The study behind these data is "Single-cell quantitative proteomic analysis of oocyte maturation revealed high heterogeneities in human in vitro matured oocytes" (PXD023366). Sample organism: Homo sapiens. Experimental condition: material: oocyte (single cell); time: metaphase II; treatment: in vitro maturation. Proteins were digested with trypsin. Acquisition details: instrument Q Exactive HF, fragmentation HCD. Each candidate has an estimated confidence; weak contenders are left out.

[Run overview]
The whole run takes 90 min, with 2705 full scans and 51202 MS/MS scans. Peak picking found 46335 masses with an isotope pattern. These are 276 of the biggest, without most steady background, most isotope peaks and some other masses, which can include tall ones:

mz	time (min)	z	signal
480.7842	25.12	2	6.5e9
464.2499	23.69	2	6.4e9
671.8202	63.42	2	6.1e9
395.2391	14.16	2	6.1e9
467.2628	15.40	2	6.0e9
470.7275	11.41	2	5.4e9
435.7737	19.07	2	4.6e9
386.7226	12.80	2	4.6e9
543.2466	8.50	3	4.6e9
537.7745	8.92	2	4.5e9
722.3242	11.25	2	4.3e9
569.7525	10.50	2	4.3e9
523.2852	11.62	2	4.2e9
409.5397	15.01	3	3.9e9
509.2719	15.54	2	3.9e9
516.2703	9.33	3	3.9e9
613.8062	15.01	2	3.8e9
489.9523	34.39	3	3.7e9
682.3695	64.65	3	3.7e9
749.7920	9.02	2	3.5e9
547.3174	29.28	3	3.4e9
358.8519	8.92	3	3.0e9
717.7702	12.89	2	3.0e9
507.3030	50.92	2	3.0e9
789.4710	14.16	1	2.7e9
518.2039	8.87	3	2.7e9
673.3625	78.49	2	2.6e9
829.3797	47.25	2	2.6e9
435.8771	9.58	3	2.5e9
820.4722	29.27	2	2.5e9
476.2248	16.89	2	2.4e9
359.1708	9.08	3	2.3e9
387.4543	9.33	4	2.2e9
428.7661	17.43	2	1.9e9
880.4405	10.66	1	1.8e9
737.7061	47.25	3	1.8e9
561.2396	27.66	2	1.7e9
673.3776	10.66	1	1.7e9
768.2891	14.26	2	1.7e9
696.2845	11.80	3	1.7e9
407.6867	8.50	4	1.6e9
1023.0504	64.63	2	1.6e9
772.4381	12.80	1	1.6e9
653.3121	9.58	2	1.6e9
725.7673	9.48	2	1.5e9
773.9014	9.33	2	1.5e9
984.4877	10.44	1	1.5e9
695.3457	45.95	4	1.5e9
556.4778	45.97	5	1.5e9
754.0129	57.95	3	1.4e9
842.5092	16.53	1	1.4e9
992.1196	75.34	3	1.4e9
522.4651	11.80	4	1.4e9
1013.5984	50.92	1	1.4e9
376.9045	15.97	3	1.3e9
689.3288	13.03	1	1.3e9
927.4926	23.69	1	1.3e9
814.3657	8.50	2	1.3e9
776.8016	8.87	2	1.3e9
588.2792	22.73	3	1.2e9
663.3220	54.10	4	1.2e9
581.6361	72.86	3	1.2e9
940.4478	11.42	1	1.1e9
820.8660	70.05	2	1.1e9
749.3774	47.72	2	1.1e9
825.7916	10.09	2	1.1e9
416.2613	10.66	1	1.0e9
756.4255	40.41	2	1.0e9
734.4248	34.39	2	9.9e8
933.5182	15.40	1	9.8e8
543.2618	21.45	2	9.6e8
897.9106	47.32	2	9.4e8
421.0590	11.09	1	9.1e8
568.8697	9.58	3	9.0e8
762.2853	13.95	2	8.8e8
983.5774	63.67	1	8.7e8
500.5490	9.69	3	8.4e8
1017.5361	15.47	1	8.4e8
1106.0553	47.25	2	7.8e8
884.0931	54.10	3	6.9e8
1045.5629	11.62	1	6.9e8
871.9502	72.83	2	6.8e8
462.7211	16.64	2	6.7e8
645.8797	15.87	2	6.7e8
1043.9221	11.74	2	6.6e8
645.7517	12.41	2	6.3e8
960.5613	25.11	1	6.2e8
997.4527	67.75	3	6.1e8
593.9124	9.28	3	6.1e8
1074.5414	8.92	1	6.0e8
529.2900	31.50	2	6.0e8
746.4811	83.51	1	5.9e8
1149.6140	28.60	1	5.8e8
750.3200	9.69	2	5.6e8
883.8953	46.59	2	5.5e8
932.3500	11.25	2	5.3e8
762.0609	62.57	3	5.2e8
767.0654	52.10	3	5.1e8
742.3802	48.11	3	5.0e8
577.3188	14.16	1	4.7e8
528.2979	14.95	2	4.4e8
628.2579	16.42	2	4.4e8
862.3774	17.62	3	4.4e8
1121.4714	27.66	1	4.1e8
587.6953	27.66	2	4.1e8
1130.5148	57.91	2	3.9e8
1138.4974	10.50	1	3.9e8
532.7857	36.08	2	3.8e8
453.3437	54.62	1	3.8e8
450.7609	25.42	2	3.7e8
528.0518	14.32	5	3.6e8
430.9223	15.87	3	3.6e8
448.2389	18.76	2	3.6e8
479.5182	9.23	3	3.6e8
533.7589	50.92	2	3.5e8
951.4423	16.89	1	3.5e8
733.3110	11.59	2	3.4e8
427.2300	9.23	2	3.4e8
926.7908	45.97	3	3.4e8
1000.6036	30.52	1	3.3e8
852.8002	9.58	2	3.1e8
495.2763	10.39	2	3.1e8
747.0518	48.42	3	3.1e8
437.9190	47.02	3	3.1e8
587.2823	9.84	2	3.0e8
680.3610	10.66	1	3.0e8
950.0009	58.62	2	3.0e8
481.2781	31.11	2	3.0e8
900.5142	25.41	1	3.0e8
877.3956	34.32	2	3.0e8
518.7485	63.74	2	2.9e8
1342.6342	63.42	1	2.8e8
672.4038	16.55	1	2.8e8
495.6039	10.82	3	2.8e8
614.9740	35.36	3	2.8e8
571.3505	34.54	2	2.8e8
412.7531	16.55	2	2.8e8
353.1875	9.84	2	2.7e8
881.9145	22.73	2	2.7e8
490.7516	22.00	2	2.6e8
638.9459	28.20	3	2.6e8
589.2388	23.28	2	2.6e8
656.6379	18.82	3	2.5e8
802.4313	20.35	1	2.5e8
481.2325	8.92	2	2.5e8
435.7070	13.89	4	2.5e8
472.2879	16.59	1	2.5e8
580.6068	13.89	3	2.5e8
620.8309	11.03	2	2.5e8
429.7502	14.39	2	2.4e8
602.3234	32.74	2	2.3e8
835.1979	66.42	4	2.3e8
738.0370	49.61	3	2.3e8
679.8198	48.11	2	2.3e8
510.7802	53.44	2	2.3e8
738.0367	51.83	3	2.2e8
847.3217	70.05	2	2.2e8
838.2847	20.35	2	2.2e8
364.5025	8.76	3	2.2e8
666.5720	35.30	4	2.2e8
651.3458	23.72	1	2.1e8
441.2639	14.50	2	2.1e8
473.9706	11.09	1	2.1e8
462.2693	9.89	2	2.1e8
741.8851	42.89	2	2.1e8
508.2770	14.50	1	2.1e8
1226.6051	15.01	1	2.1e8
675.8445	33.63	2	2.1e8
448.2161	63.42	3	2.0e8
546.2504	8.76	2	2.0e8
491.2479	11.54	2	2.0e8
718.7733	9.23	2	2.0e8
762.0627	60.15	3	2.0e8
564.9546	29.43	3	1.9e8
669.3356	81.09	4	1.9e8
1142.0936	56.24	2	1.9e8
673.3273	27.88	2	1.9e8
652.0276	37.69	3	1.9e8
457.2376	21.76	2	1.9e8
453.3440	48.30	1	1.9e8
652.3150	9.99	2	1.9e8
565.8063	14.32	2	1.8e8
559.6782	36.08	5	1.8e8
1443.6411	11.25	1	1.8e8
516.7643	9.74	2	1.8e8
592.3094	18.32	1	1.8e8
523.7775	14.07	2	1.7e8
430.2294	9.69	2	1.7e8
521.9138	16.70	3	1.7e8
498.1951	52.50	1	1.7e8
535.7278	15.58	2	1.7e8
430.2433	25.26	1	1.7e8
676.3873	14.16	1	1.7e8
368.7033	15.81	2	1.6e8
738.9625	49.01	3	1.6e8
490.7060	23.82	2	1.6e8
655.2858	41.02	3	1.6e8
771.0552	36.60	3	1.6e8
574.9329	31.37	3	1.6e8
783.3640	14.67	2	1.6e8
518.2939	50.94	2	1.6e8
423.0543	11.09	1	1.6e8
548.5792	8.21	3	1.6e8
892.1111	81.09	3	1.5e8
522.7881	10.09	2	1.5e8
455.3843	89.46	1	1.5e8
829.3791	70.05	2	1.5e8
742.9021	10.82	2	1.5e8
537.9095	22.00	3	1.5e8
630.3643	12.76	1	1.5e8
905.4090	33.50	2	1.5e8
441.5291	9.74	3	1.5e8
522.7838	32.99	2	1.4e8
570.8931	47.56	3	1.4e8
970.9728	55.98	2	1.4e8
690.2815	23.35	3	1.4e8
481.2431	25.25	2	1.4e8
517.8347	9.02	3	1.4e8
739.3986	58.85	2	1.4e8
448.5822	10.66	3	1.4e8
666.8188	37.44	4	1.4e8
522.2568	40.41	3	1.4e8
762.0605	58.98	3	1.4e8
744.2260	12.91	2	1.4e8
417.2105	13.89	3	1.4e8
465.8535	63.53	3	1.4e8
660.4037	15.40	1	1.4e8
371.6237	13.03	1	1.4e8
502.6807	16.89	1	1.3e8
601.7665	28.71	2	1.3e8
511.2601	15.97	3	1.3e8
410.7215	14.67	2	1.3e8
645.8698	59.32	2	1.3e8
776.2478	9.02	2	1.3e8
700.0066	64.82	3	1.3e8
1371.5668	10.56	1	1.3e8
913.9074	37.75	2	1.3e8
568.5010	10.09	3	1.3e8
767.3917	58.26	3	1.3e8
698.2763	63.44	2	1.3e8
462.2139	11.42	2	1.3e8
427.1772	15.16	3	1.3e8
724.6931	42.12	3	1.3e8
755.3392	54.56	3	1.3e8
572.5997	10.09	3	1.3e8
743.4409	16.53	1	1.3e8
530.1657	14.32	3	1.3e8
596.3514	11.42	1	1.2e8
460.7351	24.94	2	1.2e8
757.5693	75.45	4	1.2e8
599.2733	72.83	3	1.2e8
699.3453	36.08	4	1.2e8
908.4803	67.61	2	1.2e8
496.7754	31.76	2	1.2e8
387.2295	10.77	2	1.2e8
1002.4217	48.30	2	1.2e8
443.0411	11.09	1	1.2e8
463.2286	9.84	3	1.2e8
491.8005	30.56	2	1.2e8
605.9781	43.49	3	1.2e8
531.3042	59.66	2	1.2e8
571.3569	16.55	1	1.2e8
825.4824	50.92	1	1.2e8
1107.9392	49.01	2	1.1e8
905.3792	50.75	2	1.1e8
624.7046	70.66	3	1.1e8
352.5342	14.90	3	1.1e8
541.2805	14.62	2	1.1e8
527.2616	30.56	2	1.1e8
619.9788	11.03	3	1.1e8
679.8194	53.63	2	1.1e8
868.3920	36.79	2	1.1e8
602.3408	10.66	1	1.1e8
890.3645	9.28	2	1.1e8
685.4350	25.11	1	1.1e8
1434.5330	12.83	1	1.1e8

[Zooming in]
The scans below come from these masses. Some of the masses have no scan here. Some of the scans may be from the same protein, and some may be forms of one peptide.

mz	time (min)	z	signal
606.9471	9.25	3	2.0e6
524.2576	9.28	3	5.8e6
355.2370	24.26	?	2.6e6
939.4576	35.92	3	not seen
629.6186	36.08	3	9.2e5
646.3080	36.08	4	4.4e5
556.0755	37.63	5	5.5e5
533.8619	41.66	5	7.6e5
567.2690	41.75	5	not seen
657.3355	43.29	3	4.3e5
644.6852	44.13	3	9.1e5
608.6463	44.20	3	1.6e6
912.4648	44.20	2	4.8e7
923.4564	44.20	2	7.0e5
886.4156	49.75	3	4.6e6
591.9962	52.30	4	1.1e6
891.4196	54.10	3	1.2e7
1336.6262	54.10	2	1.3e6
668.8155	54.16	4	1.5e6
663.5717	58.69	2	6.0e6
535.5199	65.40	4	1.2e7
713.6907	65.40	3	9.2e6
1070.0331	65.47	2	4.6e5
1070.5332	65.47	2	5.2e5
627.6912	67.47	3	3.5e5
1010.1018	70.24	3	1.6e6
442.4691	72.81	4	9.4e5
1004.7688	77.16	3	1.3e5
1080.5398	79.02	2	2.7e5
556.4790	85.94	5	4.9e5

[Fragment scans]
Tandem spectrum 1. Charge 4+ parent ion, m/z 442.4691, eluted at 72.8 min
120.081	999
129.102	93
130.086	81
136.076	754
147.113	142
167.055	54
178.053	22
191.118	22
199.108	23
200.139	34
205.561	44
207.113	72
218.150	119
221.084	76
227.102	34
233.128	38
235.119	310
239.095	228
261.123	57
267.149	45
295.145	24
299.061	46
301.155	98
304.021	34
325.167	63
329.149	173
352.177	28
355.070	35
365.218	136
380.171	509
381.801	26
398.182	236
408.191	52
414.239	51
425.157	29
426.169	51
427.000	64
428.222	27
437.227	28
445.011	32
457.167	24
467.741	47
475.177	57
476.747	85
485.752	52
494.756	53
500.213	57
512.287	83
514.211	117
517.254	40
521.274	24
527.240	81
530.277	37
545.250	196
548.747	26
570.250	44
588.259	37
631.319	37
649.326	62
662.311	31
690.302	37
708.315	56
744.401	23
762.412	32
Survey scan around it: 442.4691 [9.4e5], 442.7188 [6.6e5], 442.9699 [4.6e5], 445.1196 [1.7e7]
Ranked matches: unidentified

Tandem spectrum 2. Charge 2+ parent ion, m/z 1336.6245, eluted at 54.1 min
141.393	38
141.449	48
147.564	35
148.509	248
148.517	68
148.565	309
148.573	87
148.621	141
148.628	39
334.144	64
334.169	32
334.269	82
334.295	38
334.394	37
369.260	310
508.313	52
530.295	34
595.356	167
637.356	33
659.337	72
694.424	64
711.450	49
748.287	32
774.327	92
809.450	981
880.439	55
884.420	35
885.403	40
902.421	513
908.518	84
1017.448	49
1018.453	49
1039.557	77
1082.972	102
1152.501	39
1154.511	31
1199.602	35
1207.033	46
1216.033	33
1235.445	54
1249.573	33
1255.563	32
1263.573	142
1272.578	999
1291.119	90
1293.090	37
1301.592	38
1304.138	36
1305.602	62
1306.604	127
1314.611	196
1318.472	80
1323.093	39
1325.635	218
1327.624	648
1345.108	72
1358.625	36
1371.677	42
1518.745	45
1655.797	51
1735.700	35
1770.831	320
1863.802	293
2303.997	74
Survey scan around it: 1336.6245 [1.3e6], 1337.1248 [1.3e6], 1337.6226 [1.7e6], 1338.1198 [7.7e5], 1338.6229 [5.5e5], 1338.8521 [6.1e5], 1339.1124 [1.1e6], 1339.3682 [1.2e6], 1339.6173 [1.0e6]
Ranked matches:
* LVRPEVDVMC(+57.02)TAFHDNEETFLK + a sodium ion in place of a proton (+21.982 Da) (site open), probability 90%
Ions assigned: 809.450 (b7), 1327.624 (precursor-18^2), 902.421 (y7), 1770.831 (b15), 369.260 (b3), 1863.802 (y15), 595.356 (b5), 1263.573 (b21^2), 1082.972 (b18^2), 908.518 (b8), 1039.557 (b9), 2303.997 (y19), 659.337 (y5), 694.424 (b6), 508.313 (y4), 1655.797 (b14), 1018.453 (y8 isotope), 1017.448 (y8), 1207.033 (b20^2), 1518.745 (b13), 1371.677 (b12), 885.403 (y7-17), 1152.501 (y19^2), 884.420 (y7-18), 1154.511 (y9)

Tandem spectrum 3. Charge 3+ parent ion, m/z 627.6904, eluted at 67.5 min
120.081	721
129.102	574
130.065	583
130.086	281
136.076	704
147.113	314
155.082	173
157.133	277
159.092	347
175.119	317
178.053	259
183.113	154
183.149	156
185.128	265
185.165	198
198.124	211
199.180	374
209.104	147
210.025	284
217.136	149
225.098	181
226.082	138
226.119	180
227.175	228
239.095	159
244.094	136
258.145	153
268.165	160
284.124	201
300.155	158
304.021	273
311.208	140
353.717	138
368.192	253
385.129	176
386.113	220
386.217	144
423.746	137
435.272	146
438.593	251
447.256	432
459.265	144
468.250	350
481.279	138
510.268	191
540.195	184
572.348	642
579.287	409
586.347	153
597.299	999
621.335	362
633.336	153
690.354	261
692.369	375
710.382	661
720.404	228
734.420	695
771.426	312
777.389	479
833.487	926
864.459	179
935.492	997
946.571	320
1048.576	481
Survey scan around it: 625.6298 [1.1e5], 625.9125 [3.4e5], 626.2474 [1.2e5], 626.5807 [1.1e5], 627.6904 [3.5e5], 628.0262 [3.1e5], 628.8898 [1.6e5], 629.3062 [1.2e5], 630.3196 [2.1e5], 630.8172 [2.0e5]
Ranked matches: unassigned

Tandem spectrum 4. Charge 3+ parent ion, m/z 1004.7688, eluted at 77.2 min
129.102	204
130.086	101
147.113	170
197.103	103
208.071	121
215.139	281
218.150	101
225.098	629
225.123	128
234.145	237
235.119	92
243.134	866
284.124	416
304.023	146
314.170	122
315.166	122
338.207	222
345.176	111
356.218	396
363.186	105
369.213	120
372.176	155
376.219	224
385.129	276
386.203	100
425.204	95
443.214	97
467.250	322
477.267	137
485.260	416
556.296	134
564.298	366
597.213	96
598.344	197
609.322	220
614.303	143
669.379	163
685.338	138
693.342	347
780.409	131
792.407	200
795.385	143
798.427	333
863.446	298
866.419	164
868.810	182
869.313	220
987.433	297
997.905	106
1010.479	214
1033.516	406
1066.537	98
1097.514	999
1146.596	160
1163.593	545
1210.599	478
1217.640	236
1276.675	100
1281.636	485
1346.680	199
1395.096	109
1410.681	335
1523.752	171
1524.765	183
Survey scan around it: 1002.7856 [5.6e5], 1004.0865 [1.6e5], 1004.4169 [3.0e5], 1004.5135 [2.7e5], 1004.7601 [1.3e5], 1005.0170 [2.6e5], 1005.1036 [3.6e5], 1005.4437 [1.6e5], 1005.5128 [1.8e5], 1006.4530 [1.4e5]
Ranked matches:
* SHC(+57.02)IAEVENDEMPADLPSLAADFVESK plus a calcium ion in place of two protons (+37.947 Da), site not determined, probability 90%
Ions assigned: 225.098 (b2), 1163.593 (y11), 284.124 (internal PAD), 385.129 (b3), 234.145 (y2), 869.313 (b15^2 isotope), 609.322 (y5), 129.102 (y1-18), 868.810 (b15^2), 147.113 (y1), 866.419 (y8), 795.385 (y7), 314.170 (internal IAE), 369.213 (internal PSLA), 345.176 (y3-18), 363.186 (y3), 197.103 (a2), 130.086 (y1-17), 1276.675 (y12), 1066.537 (y10), 597.213 (b10^2), 425.204 (y8-17^2)

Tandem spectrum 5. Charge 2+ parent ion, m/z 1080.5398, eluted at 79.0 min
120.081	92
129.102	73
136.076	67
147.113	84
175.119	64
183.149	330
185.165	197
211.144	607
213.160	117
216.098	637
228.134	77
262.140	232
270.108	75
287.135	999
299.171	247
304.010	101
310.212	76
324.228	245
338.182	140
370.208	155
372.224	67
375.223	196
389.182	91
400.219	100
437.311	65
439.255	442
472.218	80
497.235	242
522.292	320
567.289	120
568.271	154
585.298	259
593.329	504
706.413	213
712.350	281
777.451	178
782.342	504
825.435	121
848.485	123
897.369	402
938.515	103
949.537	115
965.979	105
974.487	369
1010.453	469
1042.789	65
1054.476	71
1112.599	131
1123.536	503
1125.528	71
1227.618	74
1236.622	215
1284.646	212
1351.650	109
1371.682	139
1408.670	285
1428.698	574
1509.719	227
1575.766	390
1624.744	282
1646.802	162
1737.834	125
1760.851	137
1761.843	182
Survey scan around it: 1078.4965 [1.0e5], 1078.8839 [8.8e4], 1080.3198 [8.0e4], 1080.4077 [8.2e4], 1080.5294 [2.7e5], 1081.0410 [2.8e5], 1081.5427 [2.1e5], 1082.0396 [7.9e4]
Ranked matches:
* SQALNAFGSGDYTAAIAFLDK, probability 99%
Ions assigned: 287.135 (b3), 216.098 (b2), 1428.698 (y14), 593.329 (y5), 1575.766 (y15), 522.292 (y4), 585.298 (b6), 299.171 (internal ALN), 497.235 (b5-17), 262.140 (y2), 706.413 (y6), 1284.646 (y12), 375.223 (y3), 1761.843 (y17 isotope), 777.451 (y7), 1646.802 (y16), 370.208 (internal ALNA), 568.271 (b6-17), 1371.682 (y13), 1760.851 (y17), 1112.599 (y10), 848.485 (y8), 567.289 (b6-18), 949.537 (y9), 400.219 (b4), 120.081 (imm F), 147.113 (y1), 228.134 (internal LN), 270.108 (b3-17), 1227.618 (y11), 129.102 (y1-18), 136.076 (imm Y), 372.224 (a4)

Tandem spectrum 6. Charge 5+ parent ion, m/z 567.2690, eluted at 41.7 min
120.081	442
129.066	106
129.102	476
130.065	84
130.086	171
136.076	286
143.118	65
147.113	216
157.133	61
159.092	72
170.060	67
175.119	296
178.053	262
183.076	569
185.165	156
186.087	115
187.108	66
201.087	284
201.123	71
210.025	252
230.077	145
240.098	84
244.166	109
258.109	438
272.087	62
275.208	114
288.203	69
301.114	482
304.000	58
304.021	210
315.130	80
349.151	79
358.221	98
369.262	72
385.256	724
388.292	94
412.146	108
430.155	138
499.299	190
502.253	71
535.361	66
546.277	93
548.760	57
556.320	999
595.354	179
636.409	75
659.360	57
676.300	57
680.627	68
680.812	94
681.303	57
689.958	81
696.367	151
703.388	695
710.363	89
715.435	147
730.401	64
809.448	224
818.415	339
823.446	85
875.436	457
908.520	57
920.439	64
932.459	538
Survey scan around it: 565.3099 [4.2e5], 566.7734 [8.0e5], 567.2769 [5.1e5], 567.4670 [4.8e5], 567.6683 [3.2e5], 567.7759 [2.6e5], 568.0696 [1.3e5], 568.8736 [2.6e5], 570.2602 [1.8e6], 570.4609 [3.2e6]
Compared with scan 2, this peptide measures about 160.07 Da heavier. Recurring here: scan 2's b3, b5, b7 and b8.
Ranked matches:
* LVRPEVDVM(+15.99)C(+57.02)TAFHDNEETFLKK with a potassium ion in place of a proton (+37.956 Da) (unlocalised), probability 90%
Ions assigned: 932.459 (y7), 129.102 (y1-18), 120.081 (imm F), 809.448 (b7), 147.113 (y1), 595.354 (b5), 130.086 (y1-17), 185.165 (a2), 275.208 (y2), 388.292 (y3), 689.958 (b17^3), 636.409 (y5), 369.262 (b3), 535.361 (y4), 908.520 (b8)

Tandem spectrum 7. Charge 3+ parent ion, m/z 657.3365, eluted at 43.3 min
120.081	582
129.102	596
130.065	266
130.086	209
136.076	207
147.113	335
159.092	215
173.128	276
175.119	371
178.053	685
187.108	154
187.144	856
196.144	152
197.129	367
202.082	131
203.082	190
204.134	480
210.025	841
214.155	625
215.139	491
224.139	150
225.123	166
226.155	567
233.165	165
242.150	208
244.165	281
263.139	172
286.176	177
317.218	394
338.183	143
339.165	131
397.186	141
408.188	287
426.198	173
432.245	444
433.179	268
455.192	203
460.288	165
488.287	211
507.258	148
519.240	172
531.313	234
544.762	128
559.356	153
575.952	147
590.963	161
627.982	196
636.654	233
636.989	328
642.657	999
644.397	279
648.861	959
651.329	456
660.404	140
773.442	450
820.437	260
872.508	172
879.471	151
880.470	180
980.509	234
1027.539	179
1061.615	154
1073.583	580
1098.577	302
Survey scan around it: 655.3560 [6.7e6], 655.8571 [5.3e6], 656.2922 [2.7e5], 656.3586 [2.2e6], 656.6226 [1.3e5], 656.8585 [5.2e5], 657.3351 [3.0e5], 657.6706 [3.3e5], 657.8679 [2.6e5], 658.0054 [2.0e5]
Ranked matches:
* SLHTLFGDKLC(+57.02)TVATLR and a potassium ion in place of a proton (+37.956 Da), position not fixed by the fragments, probability 75%
* another sequence or form, probability 25%
Ions assigned: 120.081 (imm F), 651.329 (precursor-18^3), 175.119 (y1), 173.128 (a2), 820.437 (y7), 531.313 (y9^2), 455.192 (b8^2), 519.240 (b9^2), 460.288 (y4), 1061.615 (y9), 559.356 (y5), 338.183 (b3), 660.404 (y6)

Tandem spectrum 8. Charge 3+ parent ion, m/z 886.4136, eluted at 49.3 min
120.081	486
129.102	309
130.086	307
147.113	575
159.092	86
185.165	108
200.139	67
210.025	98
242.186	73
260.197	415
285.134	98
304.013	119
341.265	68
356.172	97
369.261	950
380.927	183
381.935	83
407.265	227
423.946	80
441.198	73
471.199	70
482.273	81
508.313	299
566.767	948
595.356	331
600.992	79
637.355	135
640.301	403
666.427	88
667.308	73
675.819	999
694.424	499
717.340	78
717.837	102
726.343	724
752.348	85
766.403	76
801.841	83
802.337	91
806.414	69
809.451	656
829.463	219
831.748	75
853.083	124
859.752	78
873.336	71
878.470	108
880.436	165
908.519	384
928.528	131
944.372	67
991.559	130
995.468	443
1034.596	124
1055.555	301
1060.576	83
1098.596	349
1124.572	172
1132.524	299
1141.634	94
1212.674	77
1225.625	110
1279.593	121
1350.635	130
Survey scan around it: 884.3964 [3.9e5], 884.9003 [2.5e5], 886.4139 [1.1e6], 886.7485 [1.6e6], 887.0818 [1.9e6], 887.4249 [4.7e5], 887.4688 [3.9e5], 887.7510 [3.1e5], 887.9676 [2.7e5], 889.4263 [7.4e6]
Against scan 2, this peptide measures about 15.02 Da lighter. Shared peaks include scan 2's b3, b5, b6, b7, b8 and y4.
Ranked matches:
* LVRPEVDVM(+15.99)C(+47.98)TAFHDNEETFLK, probability 90%
Ions assigned: 675.819 (y11^2), 369.261 (b3), 566.767 (y9^2), 726.343 (y12^2), 809.451 (b7), 147.113 (y1), 694.424 (b6), 120.081 (imm F), 995.468 (y8), 260.197 (y2), 640.301 (y10^2), 908.519 (b8), 595.356 (b5), 129.102 (y1-18), 130.086 (y1-17), 1055.555 (b9), 508.313 (y4), 1132.524 (y9), 407.265 (y3), 880.436 (y7), 637.355 (y5), 991.559 (b9-64), 1350.635 (y11), 1279.593 (y10), 185.165 (a2), 717.837 (y12-17^2), 285.134 (internal FH), 356.172 (internal AFH), 802.337 (y13^2 isotope), 666.427 (a6), 801.841 (y13^2), 482.273 (internal VRPE), 717.340 (y12-18^2), 766.403 (y6), 441.198 (internal PEVD), 667.308 (y11-17^2), 242.186 (y2-18), 471.199 (internal AFHD), 341.265 (a3)

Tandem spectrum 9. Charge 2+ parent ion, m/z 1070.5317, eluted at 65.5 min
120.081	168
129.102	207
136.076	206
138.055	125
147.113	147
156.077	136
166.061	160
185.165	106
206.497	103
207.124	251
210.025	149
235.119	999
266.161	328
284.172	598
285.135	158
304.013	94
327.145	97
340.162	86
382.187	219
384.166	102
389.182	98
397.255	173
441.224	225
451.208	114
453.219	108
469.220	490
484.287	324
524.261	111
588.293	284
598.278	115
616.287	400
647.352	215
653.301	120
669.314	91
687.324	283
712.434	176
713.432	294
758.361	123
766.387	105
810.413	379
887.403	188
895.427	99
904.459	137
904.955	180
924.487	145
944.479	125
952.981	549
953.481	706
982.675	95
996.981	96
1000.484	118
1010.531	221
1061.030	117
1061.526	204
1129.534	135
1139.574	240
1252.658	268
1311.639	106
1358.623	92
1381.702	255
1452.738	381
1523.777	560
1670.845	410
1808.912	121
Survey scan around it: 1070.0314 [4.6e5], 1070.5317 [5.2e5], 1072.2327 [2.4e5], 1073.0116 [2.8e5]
Ranked matches:
* FSPHFAAELESIYYSLHK at M+1, probability 99%
Ions assigned: 235.119 (internal PH), 953.481 (y16^2 isotope), 284.172 (y2), 1523.777 (y13), 952.981 (y16^2), 469.220 (b4), 1670.845 (y14), 616.287 (b5), 1452.738 (y12), 810.413 (y6), 266.161 (y2-18), 484.287 (y4), 588.293 (a5), 687.324 (b6), 1252.658 (y10), 1381.702 (y11), 207.124 (internal PH-28), 1139.574 (y9), 441.224 (a4), 1010.531 (y8), 382.187 (internal PHF), 647.352 (y5), 129.102 (y1-18), 136.076 (imm Y), 1061.526 (precursor-17^2), 887.403 (b8), 904.955 (y15^2 isotope), 397.255 (y3), 120.081 (imm F), 285.135 (internal HF), 147.113 (y1), 904.459 (y15^2), 1129.534 (b10), 758.361 (b7), 653.301 (internal PHFAAE), 1000.484 (b9), 1061.030 (precursor-18^2), 598.278 (b5-18), 451.208 (b4-18), 524.261 (internal PHFAA), 1311.639 (b12-18), 996.981 (b17^2), 669.314 (b6-18)

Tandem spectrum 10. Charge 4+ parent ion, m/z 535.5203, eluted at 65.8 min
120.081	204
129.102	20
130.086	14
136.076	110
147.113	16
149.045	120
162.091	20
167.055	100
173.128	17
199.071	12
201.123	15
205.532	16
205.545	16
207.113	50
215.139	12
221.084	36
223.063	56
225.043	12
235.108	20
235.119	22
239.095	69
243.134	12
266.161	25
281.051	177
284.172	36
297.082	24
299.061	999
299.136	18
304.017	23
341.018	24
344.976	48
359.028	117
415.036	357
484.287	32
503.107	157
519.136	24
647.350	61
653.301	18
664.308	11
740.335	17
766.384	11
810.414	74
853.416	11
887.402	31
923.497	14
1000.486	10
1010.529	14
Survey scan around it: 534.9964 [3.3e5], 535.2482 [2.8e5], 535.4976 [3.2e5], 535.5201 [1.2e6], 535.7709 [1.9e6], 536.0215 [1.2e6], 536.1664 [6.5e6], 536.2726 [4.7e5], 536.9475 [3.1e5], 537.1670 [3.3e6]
Ranked matches:
* FSPHFAAELESIYYSLHK, probability 99%
Ions assigned: 120.081 (imm F), 136.076 (imm Y), 810.414 (y6), 647.350 (y5), 207.113 (a2), 284.172 (y2), 484.287 (y4), 887.402 (b8), 266.161 (y2-18), 235.108 (b2), 129.102 (y1-18), 653.301 (internal PHFAAE), 147.113 (y1), 1010.529 (y8), 923.497 (y7), 130.086 (y1-17), 1000.486 (b9)

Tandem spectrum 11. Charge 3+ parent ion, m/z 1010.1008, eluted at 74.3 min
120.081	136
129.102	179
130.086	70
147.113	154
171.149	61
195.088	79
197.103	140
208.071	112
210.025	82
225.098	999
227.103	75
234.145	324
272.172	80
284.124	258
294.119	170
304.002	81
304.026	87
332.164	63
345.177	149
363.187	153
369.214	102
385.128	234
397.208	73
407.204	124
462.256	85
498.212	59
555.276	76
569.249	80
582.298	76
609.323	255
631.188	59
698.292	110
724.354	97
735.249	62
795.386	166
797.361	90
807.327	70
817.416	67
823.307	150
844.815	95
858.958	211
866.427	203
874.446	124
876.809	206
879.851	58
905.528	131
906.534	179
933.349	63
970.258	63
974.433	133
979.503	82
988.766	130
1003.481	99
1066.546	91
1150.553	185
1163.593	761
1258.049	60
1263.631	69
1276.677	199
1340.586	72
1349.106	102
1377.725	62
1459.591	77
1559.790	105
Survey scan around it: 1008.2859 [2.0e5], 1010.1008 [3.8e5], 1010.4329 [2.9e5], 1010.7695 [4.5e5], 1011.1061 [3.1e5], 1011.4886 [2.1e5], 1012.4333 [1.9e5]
Relative to scan 4, this peptide measures about 16.00 Da heavier. Recurring here: that scan's y2, y3, y5, y7, y8, y10, y11 and y12. Shifted by that mass, divided by the ion's charge: that scan's b15^2 to 876.809.
Ranked matches:
* SHC(+57.02)IAEVENDEM(+15.99)PADLPSLAADFVESK plus a calcium ion in place of two protons (+37.947 Da), site not determined, probability 90%
Ions assigned: 225.098 (b2), 1163.593 (y11), 234.145 (y2), 284.124 (internal PAD), 609.323 (y5), 385.128 (b3), 876.809 (b15^2), 866.427 (y8), 1276.677 (y12), 129.102 (y1-18), 795.386 (y7), 147.113 (y1), 363.187 (y3), 345.177 (y3-18), 197.103 (a2), 120.081 (imm F), 988.766 (precursor-64^3), 698.292 (b6), 1559.790 (y15), 369.214 (internal PSLA), 724.354 (y6), 1066.546 (y10), 797.361 (b7), 462.256 (y4), 979.503 (y9), 569.249 (b5), 582.298 (y11^2), 555.276 (internal PSLAAD), 397.208 (internal PADL), 130.086 (y1-17), 933.349 (b16^2), 735.249 (b12^2), 498.212 (b4)

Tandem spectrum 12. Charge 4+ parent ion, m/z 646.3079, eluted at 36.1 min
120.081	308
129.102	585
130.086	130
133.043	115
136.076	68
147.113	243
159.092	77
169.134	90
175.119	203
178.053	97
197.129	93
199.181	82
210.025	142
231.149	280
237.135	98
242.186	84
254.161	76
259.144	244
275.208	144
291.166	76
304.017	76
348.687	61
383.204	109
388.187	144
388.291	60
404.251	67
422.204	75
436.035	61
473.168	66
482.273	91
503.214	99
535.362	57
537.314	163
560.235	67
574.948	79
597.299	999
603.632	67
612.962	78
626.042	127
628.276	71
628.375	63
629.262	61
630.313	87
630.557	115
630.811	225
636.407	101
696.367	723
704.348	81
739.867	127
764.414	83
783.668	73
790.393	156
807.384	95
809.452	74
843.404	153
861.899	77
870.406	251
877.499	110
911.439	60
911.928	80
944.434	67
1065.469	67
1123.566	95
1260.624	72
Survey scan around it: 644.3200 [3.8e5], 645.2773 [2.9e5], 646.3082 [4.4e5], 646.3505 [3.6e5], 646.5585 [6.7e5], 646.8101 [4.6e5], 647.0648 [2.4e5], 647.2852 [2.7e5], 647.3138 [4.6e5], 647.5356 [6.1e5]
Against scan 6, the neutral mass is about 250.11 Da lighter. The peaks in common include that scan's y1, y2, y3, y4 and y5.
Ranked matches:
* RPEVDVM(+15.99)C(+57.02)TAFHDNEETFLKK, probability 99%
Ions assigned: 597.299 (b5), 696.367 (b6), 129.102 (y1-18), 120.081 (imm F), 870.406 (y14^2), 147.113 (y1), 630.811 (y10^2), 790.393 (y13^2), 843.404 (b7), 275.208 (y2), 130.086 (y1-17), 739.867 (y12^2), 133.043 (imm C(cam)), 383.204 (b3), 636.407 (y5), 237.135 (b2-17), 1123.566 (y9), 482.273 (b4), 242.186 (internal LK), 704.348 (y11^2), 861.899 (y14-17^2), 254.161 (b2), 422.204 (b7^2), 1260.624 (y10), 348.687 (b6^2), 388.291 (y3), 535.362 (y4)

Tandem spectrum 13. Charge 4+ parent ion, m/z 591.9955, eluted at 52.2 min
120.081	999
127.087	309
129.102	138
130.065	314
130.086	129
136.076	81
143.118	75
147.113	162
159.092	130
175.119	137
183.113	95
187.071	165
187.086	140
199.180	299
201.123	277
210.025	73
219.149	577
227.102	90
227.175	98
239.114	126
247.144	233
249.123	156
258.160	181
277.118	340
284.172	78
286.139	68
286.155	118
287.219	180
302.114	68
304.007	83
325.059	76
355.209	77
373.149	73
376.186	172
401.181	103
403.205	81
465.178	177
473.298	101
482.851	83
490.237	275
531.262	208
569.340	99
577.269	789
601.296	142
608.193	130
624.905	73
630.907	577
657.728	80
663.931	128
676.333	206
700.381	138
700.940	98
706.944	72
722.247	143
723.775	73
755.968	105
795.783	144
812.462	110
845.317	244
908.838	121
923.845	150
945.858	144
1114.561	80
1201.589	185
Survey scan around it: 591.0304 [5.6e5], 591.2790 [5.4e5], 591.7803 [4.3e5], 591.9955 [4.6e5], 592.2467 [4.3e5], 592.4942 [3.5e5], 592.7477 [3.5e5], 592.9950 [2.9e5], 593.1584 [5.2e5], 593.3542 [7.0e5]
Ranked matches:
* VFEVPEMSPVTC(+57.02)C(+57.02)DVSSNNR + a calcium ion in place of two protons (+37.947 Da) (site open), probability 40%
* another sequence or form, probability 60%
Ions assigned: 120.081 (imm F), 577.269 (y5), 219.149 (a2), 490.237 (y4), 247.144 (b2), 676.333 (y6), 376.186 (b3), 945.858 (y16^2), 175.119 (y1), 403.205 (y3), 723.775 (y12^2)

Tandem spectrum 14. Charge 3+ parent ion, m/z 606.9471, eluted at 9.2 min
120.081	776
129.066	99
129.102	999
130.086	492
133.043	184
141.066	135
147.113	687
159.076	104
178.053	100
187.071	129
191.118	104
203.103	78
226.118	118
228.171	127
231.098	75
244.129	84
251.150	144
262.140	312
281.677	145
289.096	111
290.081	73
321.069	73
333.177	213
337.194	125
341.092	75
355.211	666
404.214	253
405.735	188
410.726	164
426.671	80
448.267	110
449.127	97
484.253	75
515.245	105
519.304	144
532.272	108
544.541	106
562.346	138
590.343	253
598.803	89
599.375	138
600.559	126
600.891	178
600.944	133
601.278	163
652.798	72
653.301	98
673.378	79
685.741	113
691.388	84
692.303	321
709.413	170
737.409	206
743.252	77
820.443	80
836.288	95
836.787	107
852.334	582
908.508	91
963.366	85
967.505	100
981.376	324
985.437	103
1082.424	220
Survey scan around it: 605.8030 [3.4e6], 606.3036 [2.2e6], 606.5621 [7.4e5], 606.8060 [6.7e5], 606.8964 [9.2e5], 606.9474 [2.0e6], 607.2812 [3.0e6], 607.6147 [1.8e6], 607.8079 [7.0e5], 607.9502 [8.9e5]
Ranked matches:
* RYKAAFTEC(+57.02)C(+57.02)QAADK, probability 99%
Ions assigned: 129.102 (y1-18), 120.081 (imm F), 147.113 (y1), 852.334 (y7), 130.086 (y1-17), 981.376 (y8), 692.303 (y6), 262.140 (y2), 590.343 (b5), 404.214 (y4), 1082.424 (y9), 333.177 (y3), 737.409 (b6), 133.043 (imm C(cam)), 709.413 (a6), 410.726 (b7-18^2), 601.278 (precursor-18^3 isotope), 519.304 (b4), 251.150 (b4-18^2), 562.346 (a5), 600.944 (precursor-18^3), 187.071 (internal AD), 289.096 (internal C(+57.02)Q), 448.267 (b3), 532.272 (y5), 515.245 (y5-17), 159.076 (internal AD-28), 967.505 (b8), 449.127 (internal C(+57.02)C(+57.02)Q), 963.366 (y8-18), 244.129 (y2-18), 426.671 (y7^2), 820.443 (b7-18), 203.103 (internal TE-28), 231.098 (internal TE), 484.253 (b8^2), 290.081 (internal EC(+57.02)), 321.069 (internal C(+57.02)C(+57.02))

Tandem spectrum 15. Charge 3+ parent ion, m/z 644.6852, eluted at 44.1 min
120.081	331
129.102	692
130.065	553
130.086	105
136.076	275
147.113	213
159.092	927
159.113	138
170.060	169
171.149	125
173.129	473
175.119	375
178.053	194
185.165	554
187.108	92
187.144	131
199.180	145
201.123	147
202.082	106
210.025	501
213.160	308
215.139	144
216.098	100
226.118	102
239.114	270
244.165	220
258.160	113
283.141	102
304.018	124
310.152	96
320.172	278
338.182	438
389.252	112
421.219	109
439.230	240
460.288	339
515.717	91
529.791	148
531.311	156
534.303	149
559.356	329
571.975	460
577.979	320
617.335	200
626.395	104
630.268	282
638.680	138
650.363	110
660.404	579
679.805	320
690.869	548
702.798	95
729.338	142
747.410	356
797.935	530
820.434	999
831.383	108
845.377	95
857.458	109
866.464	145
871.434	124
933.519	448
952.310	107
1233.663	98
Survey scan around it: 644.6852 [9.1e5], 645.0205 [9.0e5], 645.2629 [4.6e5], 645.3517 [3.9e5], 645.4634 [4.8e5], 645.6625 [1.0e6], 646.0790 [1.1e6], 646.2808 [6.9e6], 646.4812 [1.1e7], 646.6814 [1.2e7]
Ranked matches:
* SLHTLFGDKLC(+57.02)TVATLR, probability 99%
Ions assigned: 820.434 (y7), 660.404 (y6), 690.869 (y12^2), 797.935 (y14^2), 173.129 (a2), 933.519 (y8), 338.182 (b3), 175.119 (y1), 747.410 (y13^2), 460.288 (y4), 120.081 (imm F), 559.356 (y5), 577.979 (y15^3), 320.172 (b3-18), 239.114 (internal HT), 439.230 (b4), 617.335 (y11^2), 531.311 (y9^2), 534.303 (b5-18), 201.123 (b2), 866.464 (y15^2), 215.139 (internal TL), 638.680 (precursor-18^3), 187.144 (internal TL-28), 871.434 (b8), 389.252 (y3), 421.219 (b4-18), 857.458 (y15-18^2), 1233.663 (y11)

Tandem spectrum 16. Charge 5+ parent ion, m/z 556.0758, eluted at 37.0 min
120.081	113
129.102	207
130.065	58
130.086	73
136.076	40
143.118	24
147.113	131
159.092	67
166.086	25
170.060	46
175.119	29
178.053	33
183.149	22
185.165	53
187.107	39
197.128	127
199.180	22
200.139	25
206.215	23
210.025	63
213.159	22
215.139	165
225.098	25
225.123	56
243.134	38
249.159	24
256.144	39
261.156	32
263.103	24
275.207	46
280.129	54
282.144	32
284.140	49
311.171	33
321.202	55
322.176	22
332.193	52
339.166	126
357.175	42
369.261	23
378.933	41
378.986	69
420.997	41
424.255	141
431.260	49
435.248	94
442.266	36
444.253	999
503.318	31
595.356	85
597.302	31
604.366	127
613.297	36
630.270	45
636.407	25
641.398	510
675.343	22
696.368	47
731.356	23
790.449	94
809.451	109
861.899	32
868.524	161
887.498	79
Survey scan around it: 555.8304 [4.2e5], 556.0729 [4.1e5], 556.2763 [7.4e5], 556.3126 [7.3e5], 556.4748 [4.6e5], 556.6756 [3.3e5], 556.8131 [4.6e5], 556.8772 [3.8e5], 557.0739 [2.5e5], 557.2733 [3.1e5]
Ranked matches:
* LVRPEVDVM(+15.99)C(+57.02)T(-18.01)AFHDNEETFLKK, probability 10%
* LVRPEVDVM(+15.99)C(+57.02)TAFHD(-18.01)NEETFLKK, probability 10%
* LVRPEVDVM(+15.99)C(+57.02)TAFHDNE(-18.01)ETFLKK, probability 10%
* LVRPEVDVM(+15.99)C(+57.02)TAFHDNEE(-18.01)TFLKK, probability 10%
* another sequence or form, probability 60%
The fragments leave the site open.
Ions assigned (top candidate): 129.102 (y1-18), 147.113 (y1), 120.081 (imm F), 809.451 (b7), 595.356 (b5), 130.086 (y1-17), 185.165 (a2), 275.207 (y2), 636.407 (y5), 369.261 (b3), 731.356 (y12-17^2), 213.159 (b2)

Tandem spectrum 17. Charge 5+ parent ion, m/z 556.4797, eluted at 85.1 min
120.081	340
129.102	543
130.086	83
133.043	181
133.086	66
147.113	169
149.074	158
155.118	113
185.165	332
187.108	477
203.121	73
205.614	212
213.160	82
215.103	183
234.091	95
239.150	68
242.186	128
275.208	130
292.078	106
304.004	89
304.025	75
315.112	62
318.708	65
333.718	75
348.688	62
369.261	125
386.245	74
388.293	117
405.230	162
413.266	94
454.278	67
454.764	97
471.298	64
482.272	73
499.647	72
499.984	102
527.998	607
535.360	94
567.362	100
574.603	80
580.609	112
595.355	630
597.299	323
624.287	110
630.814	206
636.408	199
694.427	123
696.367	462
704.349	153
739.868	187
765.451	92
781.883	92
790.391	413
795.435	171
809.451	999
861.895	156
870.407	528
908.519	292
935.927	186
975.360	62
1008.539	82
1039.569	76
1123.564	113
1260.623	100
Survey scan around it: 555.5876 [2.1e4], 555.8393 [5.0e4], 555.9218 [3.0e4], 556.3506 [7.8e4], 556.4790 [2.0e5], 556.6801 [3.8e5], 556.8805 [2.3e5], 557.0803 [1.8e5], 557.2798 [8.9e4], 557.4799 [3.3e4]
Compared with scan 6, the neutral mass is about 53.95 Da lighter. The peaks in common include scan 6's b5, b7, b8, y1, y2, y3, y4 and y5.
Ranked matches:
* LVRPEVDVMC(+57.02)TAFHDNEETFLKK, probability 99%
Ions assigned: 809.451 (b7), 595.355 (b5), 129.102 (y1-18), 870.407 (y14^2), 187.108 (internal VD-28), 790.391 (y13^2), 120.081 (imm F), 185.165 (a2), 908.519 (b8), 630.814 (y10^2), 636.408 (y5), 739.868 (y12^2), 935.927 (y15^2), 215.103 (internal VD), 133.043 (imm C(cam)), 147.113 (y1), 405.230 (b7^2), 861.895 (y14-17^2), 704.349 (y11^2), 275.208 (y2), 242.186 (internal LK), 369.261 (b3), 694.427 (b6), 388.293 (y3), 1123.564 (y9), 580.609 (y14^3), 624.287 (y15^3), 292.078 (internal MC(+57.02)), 567.362 (a5), 1260.623 (y10), 454.764 (b8^2), 535.360 (y4), 765.451 (y6), 781.883 (y13-17^2), 130.086 (y1-17), 1008.539 (y8), 213.160 (b2), 1039.569 (b9), 482.272 (internal VRPE), 318.708 (y5^2)

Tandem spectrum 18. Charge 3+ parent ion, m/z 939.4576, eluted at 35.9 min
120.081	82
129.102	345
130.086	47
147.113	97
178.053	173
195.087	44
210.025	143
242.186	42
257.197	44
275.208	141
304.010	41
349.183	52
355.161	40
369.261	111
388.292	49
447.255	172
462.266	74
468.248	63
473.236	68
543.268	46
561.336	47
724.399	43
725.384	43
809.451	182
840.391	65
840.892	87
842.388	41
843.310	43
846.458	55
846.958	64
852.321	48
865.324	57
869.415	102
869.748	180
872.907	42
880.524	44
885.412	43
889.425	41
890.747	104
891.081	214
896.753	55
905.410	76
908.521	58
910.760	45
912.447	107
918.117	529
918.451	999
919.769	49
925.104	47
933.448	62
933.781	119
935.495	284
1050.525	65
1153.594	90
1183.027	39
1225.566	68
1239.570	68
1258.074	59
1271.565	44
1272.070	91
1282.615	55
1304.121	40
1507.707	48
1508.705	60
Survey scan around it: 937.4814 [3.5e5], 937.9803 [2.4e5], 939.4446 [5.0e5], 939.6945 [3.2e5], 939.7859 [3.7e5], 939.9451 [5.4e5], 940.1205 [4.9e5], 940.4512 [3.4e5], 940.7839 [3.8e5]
Ranked matches:
* LVRPEVDVM(+15.99)C(+57.02)TAFHDNEETFLKK, carrying a sodium ion in place of a proton (+21.982 Da) at an undetermined site, probability 40%
* another sequence or form, probability 60%
Ions assigned: 918.451 (precursor-64^3 isotope), 918.117 (precursor-64^3), 129.102 (y1-18), 809.451 (b7), 275.208 (y2), 933.781 (precursor-17^3), 369.261 (b3), 147.113 (y1), 1272.070 (b21^2 isotope), 120.081 (imm F), 933.448 (precursor-18^3), 908.521 (b8), 1282.615 (y10), 388.292 (y3), 130.086 (y1-17), 257.197 (y2-18), 1271.565 (b21^2), 880.524 (a8)

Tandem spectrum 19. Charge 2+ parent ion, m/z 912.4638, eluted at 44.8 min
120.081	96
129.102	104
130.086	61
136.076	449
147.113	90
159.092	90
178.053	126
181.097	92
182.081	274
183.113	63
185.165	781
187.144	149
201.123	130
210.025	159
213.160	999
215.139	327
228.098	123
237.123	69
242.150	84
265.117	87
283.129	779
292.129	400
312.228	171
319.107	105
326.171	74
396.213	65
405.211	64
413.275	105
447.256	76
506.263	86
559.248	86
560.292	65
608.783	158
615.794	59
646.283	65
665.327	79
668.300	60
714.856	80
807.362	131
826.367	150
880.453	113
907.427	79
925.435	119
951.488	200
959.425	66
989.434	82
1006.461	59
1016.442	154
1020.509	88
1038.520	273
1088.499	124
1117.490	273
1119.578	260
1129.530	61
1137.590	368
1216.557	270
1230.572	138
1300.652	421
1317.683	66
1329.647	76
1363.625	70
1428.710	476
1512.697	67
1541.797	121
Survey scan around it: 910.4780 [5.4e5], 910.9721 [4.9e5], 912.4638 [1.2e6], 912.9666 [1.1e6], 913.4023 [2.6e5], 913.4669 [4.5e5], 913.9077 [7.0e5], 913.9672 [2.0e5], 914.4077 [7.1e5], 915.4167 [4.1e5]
Ranked matches:
* LVVTGSGEHASVYQITY, probability 99%
Ions assigned: 213.160 (b2), 185.165 (a2), 283.129 (y2), 1428.710 (b14), 136.076 (imm Y), 1300.652 (b13), 292.129 (internal YQ), 1137.590 (b12), 215.139 (internal IT), 182.081 (y1), 1038.520 (b11), 1119.578 (b12-18), 951.488 (b10), 312.228 (b3), 187.144 (internal IT-28), 201.123 (internal VT), 1541.797 (b15), 880.453 (b9), 413.275 (b4), 1020.509 (b11-18), 265.117 (y2-18), 506.263 (y4-18), 242.150 (internal QI), 714.856 (b14^2), 1512.697 (y14), 560.292 (b12-18^2), 396.213 (y3), 405.211 (internal YQI), 183.113 (internal VT-18)

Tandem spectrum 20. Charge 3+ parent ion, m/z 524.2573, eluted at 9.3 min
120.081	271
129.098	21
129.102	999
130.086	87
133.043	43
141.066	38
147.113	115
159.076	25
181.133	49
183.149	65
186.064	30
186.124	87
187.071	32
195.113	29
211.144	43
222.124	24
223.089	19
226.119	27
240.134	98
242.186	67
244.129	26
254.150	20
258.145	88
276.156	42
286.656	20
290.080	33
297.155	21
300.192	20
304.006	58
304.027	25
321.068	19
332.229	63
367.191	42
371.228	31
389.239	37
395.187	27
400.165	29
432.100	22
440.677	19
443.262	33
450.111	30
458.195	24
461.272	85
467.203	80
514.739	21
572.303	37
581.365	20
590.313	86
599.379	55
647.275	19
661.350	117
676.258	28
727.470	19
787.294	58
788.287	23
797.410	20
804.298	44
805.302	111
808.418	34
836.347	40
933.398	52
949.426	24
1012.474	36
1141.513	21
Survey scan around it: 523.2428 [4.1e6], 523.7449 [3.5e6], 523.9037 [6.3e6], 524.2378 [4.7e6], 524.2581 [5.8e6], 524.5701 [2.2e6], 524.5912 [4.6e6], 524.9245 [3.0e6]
Ranked matches:
* LKEC(+57.02)C(+57.02)EKPLLEK plus an aluminium ion in place of three protons (+23.958 Da), site not determined, probability 40%
* another sequence or form, probability 60%
Ions assigned: 129.102 (y1-18), 147.113 (y1), 258.145 (y2-18), 130.086 (y1-17), 242.186 (b2), 599.379 (y5), 133.043 (imm C(cam)), 276.156 (y2), 389.239 (y3), 371.228 (b3), 581.365 (y5-18), 300.192 (y5^2), 727.470 (y6)

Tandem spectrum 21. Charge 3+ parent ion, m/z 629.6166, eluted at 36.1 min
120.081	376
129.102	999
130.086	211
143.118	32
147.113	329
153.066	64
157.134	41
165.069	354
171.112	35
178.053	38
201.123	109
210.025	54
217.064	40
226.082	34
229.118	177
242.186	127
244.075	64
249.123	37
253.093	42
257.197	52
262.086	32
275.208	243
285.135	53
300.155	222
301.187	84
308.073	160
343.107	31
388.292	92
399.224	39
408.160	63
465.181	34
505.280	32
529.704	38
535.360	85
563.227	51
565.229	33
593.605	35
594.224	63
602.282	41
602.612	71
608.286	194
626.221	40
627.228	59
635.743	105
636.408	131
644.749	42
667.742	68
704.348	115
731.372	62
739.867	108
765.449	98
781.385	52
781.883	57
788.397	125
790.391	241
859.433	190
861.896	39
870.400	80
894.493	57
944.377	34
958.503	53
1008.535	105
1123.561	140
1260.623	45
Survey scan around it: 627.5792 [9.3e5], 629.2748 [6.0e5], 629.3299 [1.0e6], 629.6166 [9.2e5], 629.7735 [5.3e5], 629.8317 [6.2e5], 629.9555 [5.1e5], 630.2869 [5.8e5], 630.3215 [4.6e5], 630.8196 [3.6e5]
Relative to scan 12, this peptide measures about 695.37 Da lighter. The two peak together, so the shorter may have broken off the longer in the ion source. The peaks in common include that scan's y4, y5, y9, y10, y11^2, y12^2, y13^2 and y14^2.
Ranked matches:
* M(+15.99)C(+57.02)TAFHDNEETFLKK, probability 99%
Ions assigned: 129.102 (y1-18), 120.081 (imm F), 147.113 (y1), 275.208 (y2), 790.391 (y13^2), 130.086 (y1-17), 608.286 (precursor-64^3), 308.073 (b2), 1123.561 (y9), 636.408 (y5), 242.186 (internal LK), 704.348 (y11^2), 739.867 (y12^2), 1008.535 (y8), 765.449 (y6), 388.292 (y3), 535.360 (y4), 870.400 (y14^2), 667.742 (b11-18^2), 244.075 (b2-64), 627.228 (b5), 894.493 (y7), 781.883 (y13-17^2), 285.135 (internal FH), 781.385 (y13-18^2), 257.197 (y2-18), 563.227 (b5-64), 1260.623 (y10), 253.093 (internal HD), 626.221 (b10^2), 861.896 (y14-17^2), 249.123 (internal TF), 262.086 (internal C(+57.02)T)

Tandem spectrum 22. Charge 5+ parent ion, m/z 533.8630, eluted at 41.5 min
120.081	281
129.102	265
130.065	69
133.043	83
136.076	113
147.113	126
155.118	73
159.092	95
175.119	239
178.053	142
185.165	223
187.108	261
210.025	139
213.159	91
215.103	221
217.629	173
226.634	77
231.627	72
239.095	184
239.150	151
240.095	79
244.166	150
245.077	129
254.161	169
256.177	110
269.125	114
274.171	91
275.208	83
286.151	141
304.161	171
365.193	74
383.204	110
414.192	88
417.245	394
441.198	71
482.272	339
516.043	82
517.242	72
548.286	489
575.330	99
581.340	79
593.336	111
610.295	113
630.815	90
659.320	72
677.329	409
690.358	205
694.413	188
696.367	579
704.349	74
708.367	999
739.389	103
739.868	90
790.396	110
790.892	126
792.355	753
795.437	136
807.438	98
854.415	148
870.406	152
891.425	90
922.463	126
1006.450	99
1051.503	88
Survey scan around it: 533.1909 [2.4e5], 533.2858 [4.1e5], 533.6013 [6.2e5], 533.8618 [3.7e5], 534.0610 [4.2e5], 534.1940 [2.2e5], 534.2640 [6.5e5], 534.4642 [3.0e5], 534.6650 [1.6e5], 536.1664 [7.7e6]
Relative to scan 17, the neutral mass is about 113.08 Da lighter. Shared peaks include that scan's y1, y2, y10^2, y11^2, y12^2, y13^2 and y14^2. Moved by the same mass: that scan's b3 to 256.177 (b2 here), b5 to 482.272 (b4 here), b6 to 581.340 (b5 here), b7 to 696.367 (b6 here), b8 to 795.437 (b7 here).
Ranked matches:
* VRPEVDVMC(+57.02)TAFHDNEETFLKK, probability 99%
Ions assigned: 696.367 (b6), 482.272 (b4), 120.081 (b2-17^2), 129.102 (y1-18), 870.406 (y14^2), 239.150 (b2-17), 795.437 (b7), 790.892 (y13^2 isotope), 147.113 (y1), 383.204 (internal RPE), 256.177 (b2), 790.396 (y13^2), 630.815 (y10^2), 739.868 (y12^2), 133.043 (imm C(cam)), 275.208 (y2), 581.340 (b5), 365.193 (internal RPE-18), 704.349 (y11^2), 441.198 (internal PEVD)

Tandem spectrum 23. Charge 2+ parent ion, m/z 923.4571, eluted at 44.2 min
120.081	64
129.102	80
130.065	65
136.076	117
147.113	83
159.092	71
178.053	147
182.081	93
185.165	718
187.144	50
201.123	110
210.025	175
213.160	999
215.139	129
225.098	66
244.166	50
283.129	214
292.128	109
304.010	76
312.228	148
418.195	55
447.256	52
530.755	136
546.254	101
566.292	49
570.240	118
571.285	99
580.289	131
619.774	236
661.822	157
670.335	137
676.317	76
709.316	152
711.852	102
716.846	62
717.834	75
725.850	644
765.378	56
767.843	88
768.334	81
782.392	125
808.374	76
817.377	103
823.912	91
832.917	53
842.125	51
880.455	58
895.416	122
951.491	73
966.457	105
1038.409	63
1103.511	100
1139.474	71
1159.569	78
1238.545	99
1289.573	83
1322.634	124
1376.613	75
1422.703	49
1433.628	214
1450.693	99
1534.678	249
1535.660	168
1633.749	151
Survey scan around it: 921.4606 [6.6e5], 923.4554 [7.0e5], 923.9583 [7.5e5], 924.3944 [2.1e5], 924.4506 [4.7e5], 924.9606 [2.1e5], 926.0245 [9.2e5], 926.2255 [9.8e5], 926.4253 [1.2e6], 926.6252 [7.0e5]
Ranked matches: no peptide assigned

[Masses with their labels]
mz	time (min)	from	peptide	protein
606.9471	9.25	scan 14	RYKAAFTEC(+57.02)C(+57.02)QAADK	ALB
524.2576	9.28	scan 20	LKEC(+57.02)C(+57.02)EKPLLEK, carrying an aluminium ion in place of three protons (+23.958 Da) at an undetermined site (only a guess)	ALB, if the peptide is right
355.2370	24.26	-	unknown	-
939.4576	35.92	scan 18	LVRPEVDVM(+15.99)C(+57.02)TAFHDNEETFLKK and a sodium ion in place of a proton (+21.982 Da), position not fixed by the fragments (only a guess)	ALB, if the peptide is right
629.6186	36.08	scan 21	M(+15.99)C(+57.02)TAFHDNEETFLKK	ALB
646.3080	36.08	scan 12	RPEVDVM(+15.99)C(+57.02)TAFHDNEETFLKK	ALB
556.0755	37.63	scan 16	LVRPEVDVM(+15.99)C(+57.02)T(-18.01)AFHDNEETFLKK (only a guess)	ALB, if the peptide is right
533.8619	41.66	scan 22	VRPEVDVMC(+57.02)TAFHDNEETFLKK	ALB
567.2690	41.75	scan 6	LVRPEVDVM(+15.99)C(+57.02)TAFHDNEETFLKK, carrying a potassium ion in place of a proton (+37.956 Da) at an undetermined site	ALB
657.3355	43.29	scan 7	SLHTLFGDKLC(+57.02)TVATLR and a potassium ion in place of a proton (+37.956 Da), position not fixed by the fragments (uncertain)	ALB, if the peptide is right
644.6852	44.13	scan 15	SLHTLFGDKLC(+57.02)TVATLR	ALB
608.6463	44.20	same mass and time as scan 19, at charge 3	LVVTGSGEHASVYQITY	TLE6
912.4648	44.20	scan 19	LVVTGSGEHASVYQITY	TLE6
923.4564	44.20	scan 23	unknown	-
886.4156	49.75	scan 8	LVRPEVDVM(+15.99)C(+47.98)TAFHDNEETFLK	ALB
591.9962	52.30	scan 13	VFEVPEMSPVTC(+57.02)C(+57.02)DVSSNNR, carrying a calcium ion in place of two protons (+37.947 Da) at an undetermined site (only a guess)	TLE6, if the peptide is right
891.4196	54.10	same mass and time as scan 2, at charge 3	LVRPEVDVMC(+57.02)TAFHDNEETFLK with a sodium ion in place of a proton (+21.982 Da) (unlocalised)	ALB
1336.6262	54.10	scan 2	LVRPEVDVMC(+57.02)TAFHDNEETFLK + a sodium ion in place of a proton (+21.982 Da) (site open)	ALB
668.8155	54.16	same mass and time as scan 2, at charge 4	LVRPEVDVMC(+57.02)TAFHDNEETFLK, carrying a sodium ion in place of a proton (+21.982 Da) at an undetermined site	ALB
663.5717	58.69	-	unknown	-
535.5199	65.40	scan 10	FSPHFAAELESIYYSLHK	TLE6
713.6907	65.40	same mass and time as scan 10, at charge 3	FSPHFAAELESIYYSLHK	TLE6
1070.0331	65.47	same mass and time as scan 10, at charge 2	FSPHFAAELESIYYSLHK	TLE6
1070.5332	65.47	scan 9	FSPHFAAELESIYYSLHK at M+1	TLE6
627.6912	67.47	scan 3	unknown	-
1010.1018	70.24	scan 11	SHC(+57.02)IAEVENDEM(+15.99)PADLPSLAADFVESK with a calcium ion in place of two protons (+37.947 Da) (unlocalised)	ALB
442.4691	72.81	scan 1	unknown	-
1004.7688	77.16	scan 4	SHC(+57.02)IAEVENDEMPADLPSLAADFVESK with a calcium ion in place of two protons (+37.947 Da); the site is not settled	ALB
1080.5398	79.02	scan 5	SQALNAFGSGDYTAAIAFLDK	DNAJC3
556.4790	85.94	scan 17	LVRPEVDVMC(+57.02)TAFHDNEETFLKK	ALB

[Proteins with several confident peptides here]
- Scans 2, 4, 6, 8, 11, 12, 14, 15, 17, 21 and 22: 8 peptides of Albumin (ALB, P02768). These scans cover residues 89-105, 139-161, 184-198 and 311-337 of its 609 residues. Scans 7, 16, 18 and 20 may belong here too.
- Scans 9, 10 and 19: 2 peptides of Transducin-like enhancer protein 6 (TLE6, Q9H808). These scans cover residues 46-63 and 556-572 of its 572 residues. Scan 13 may belong here too.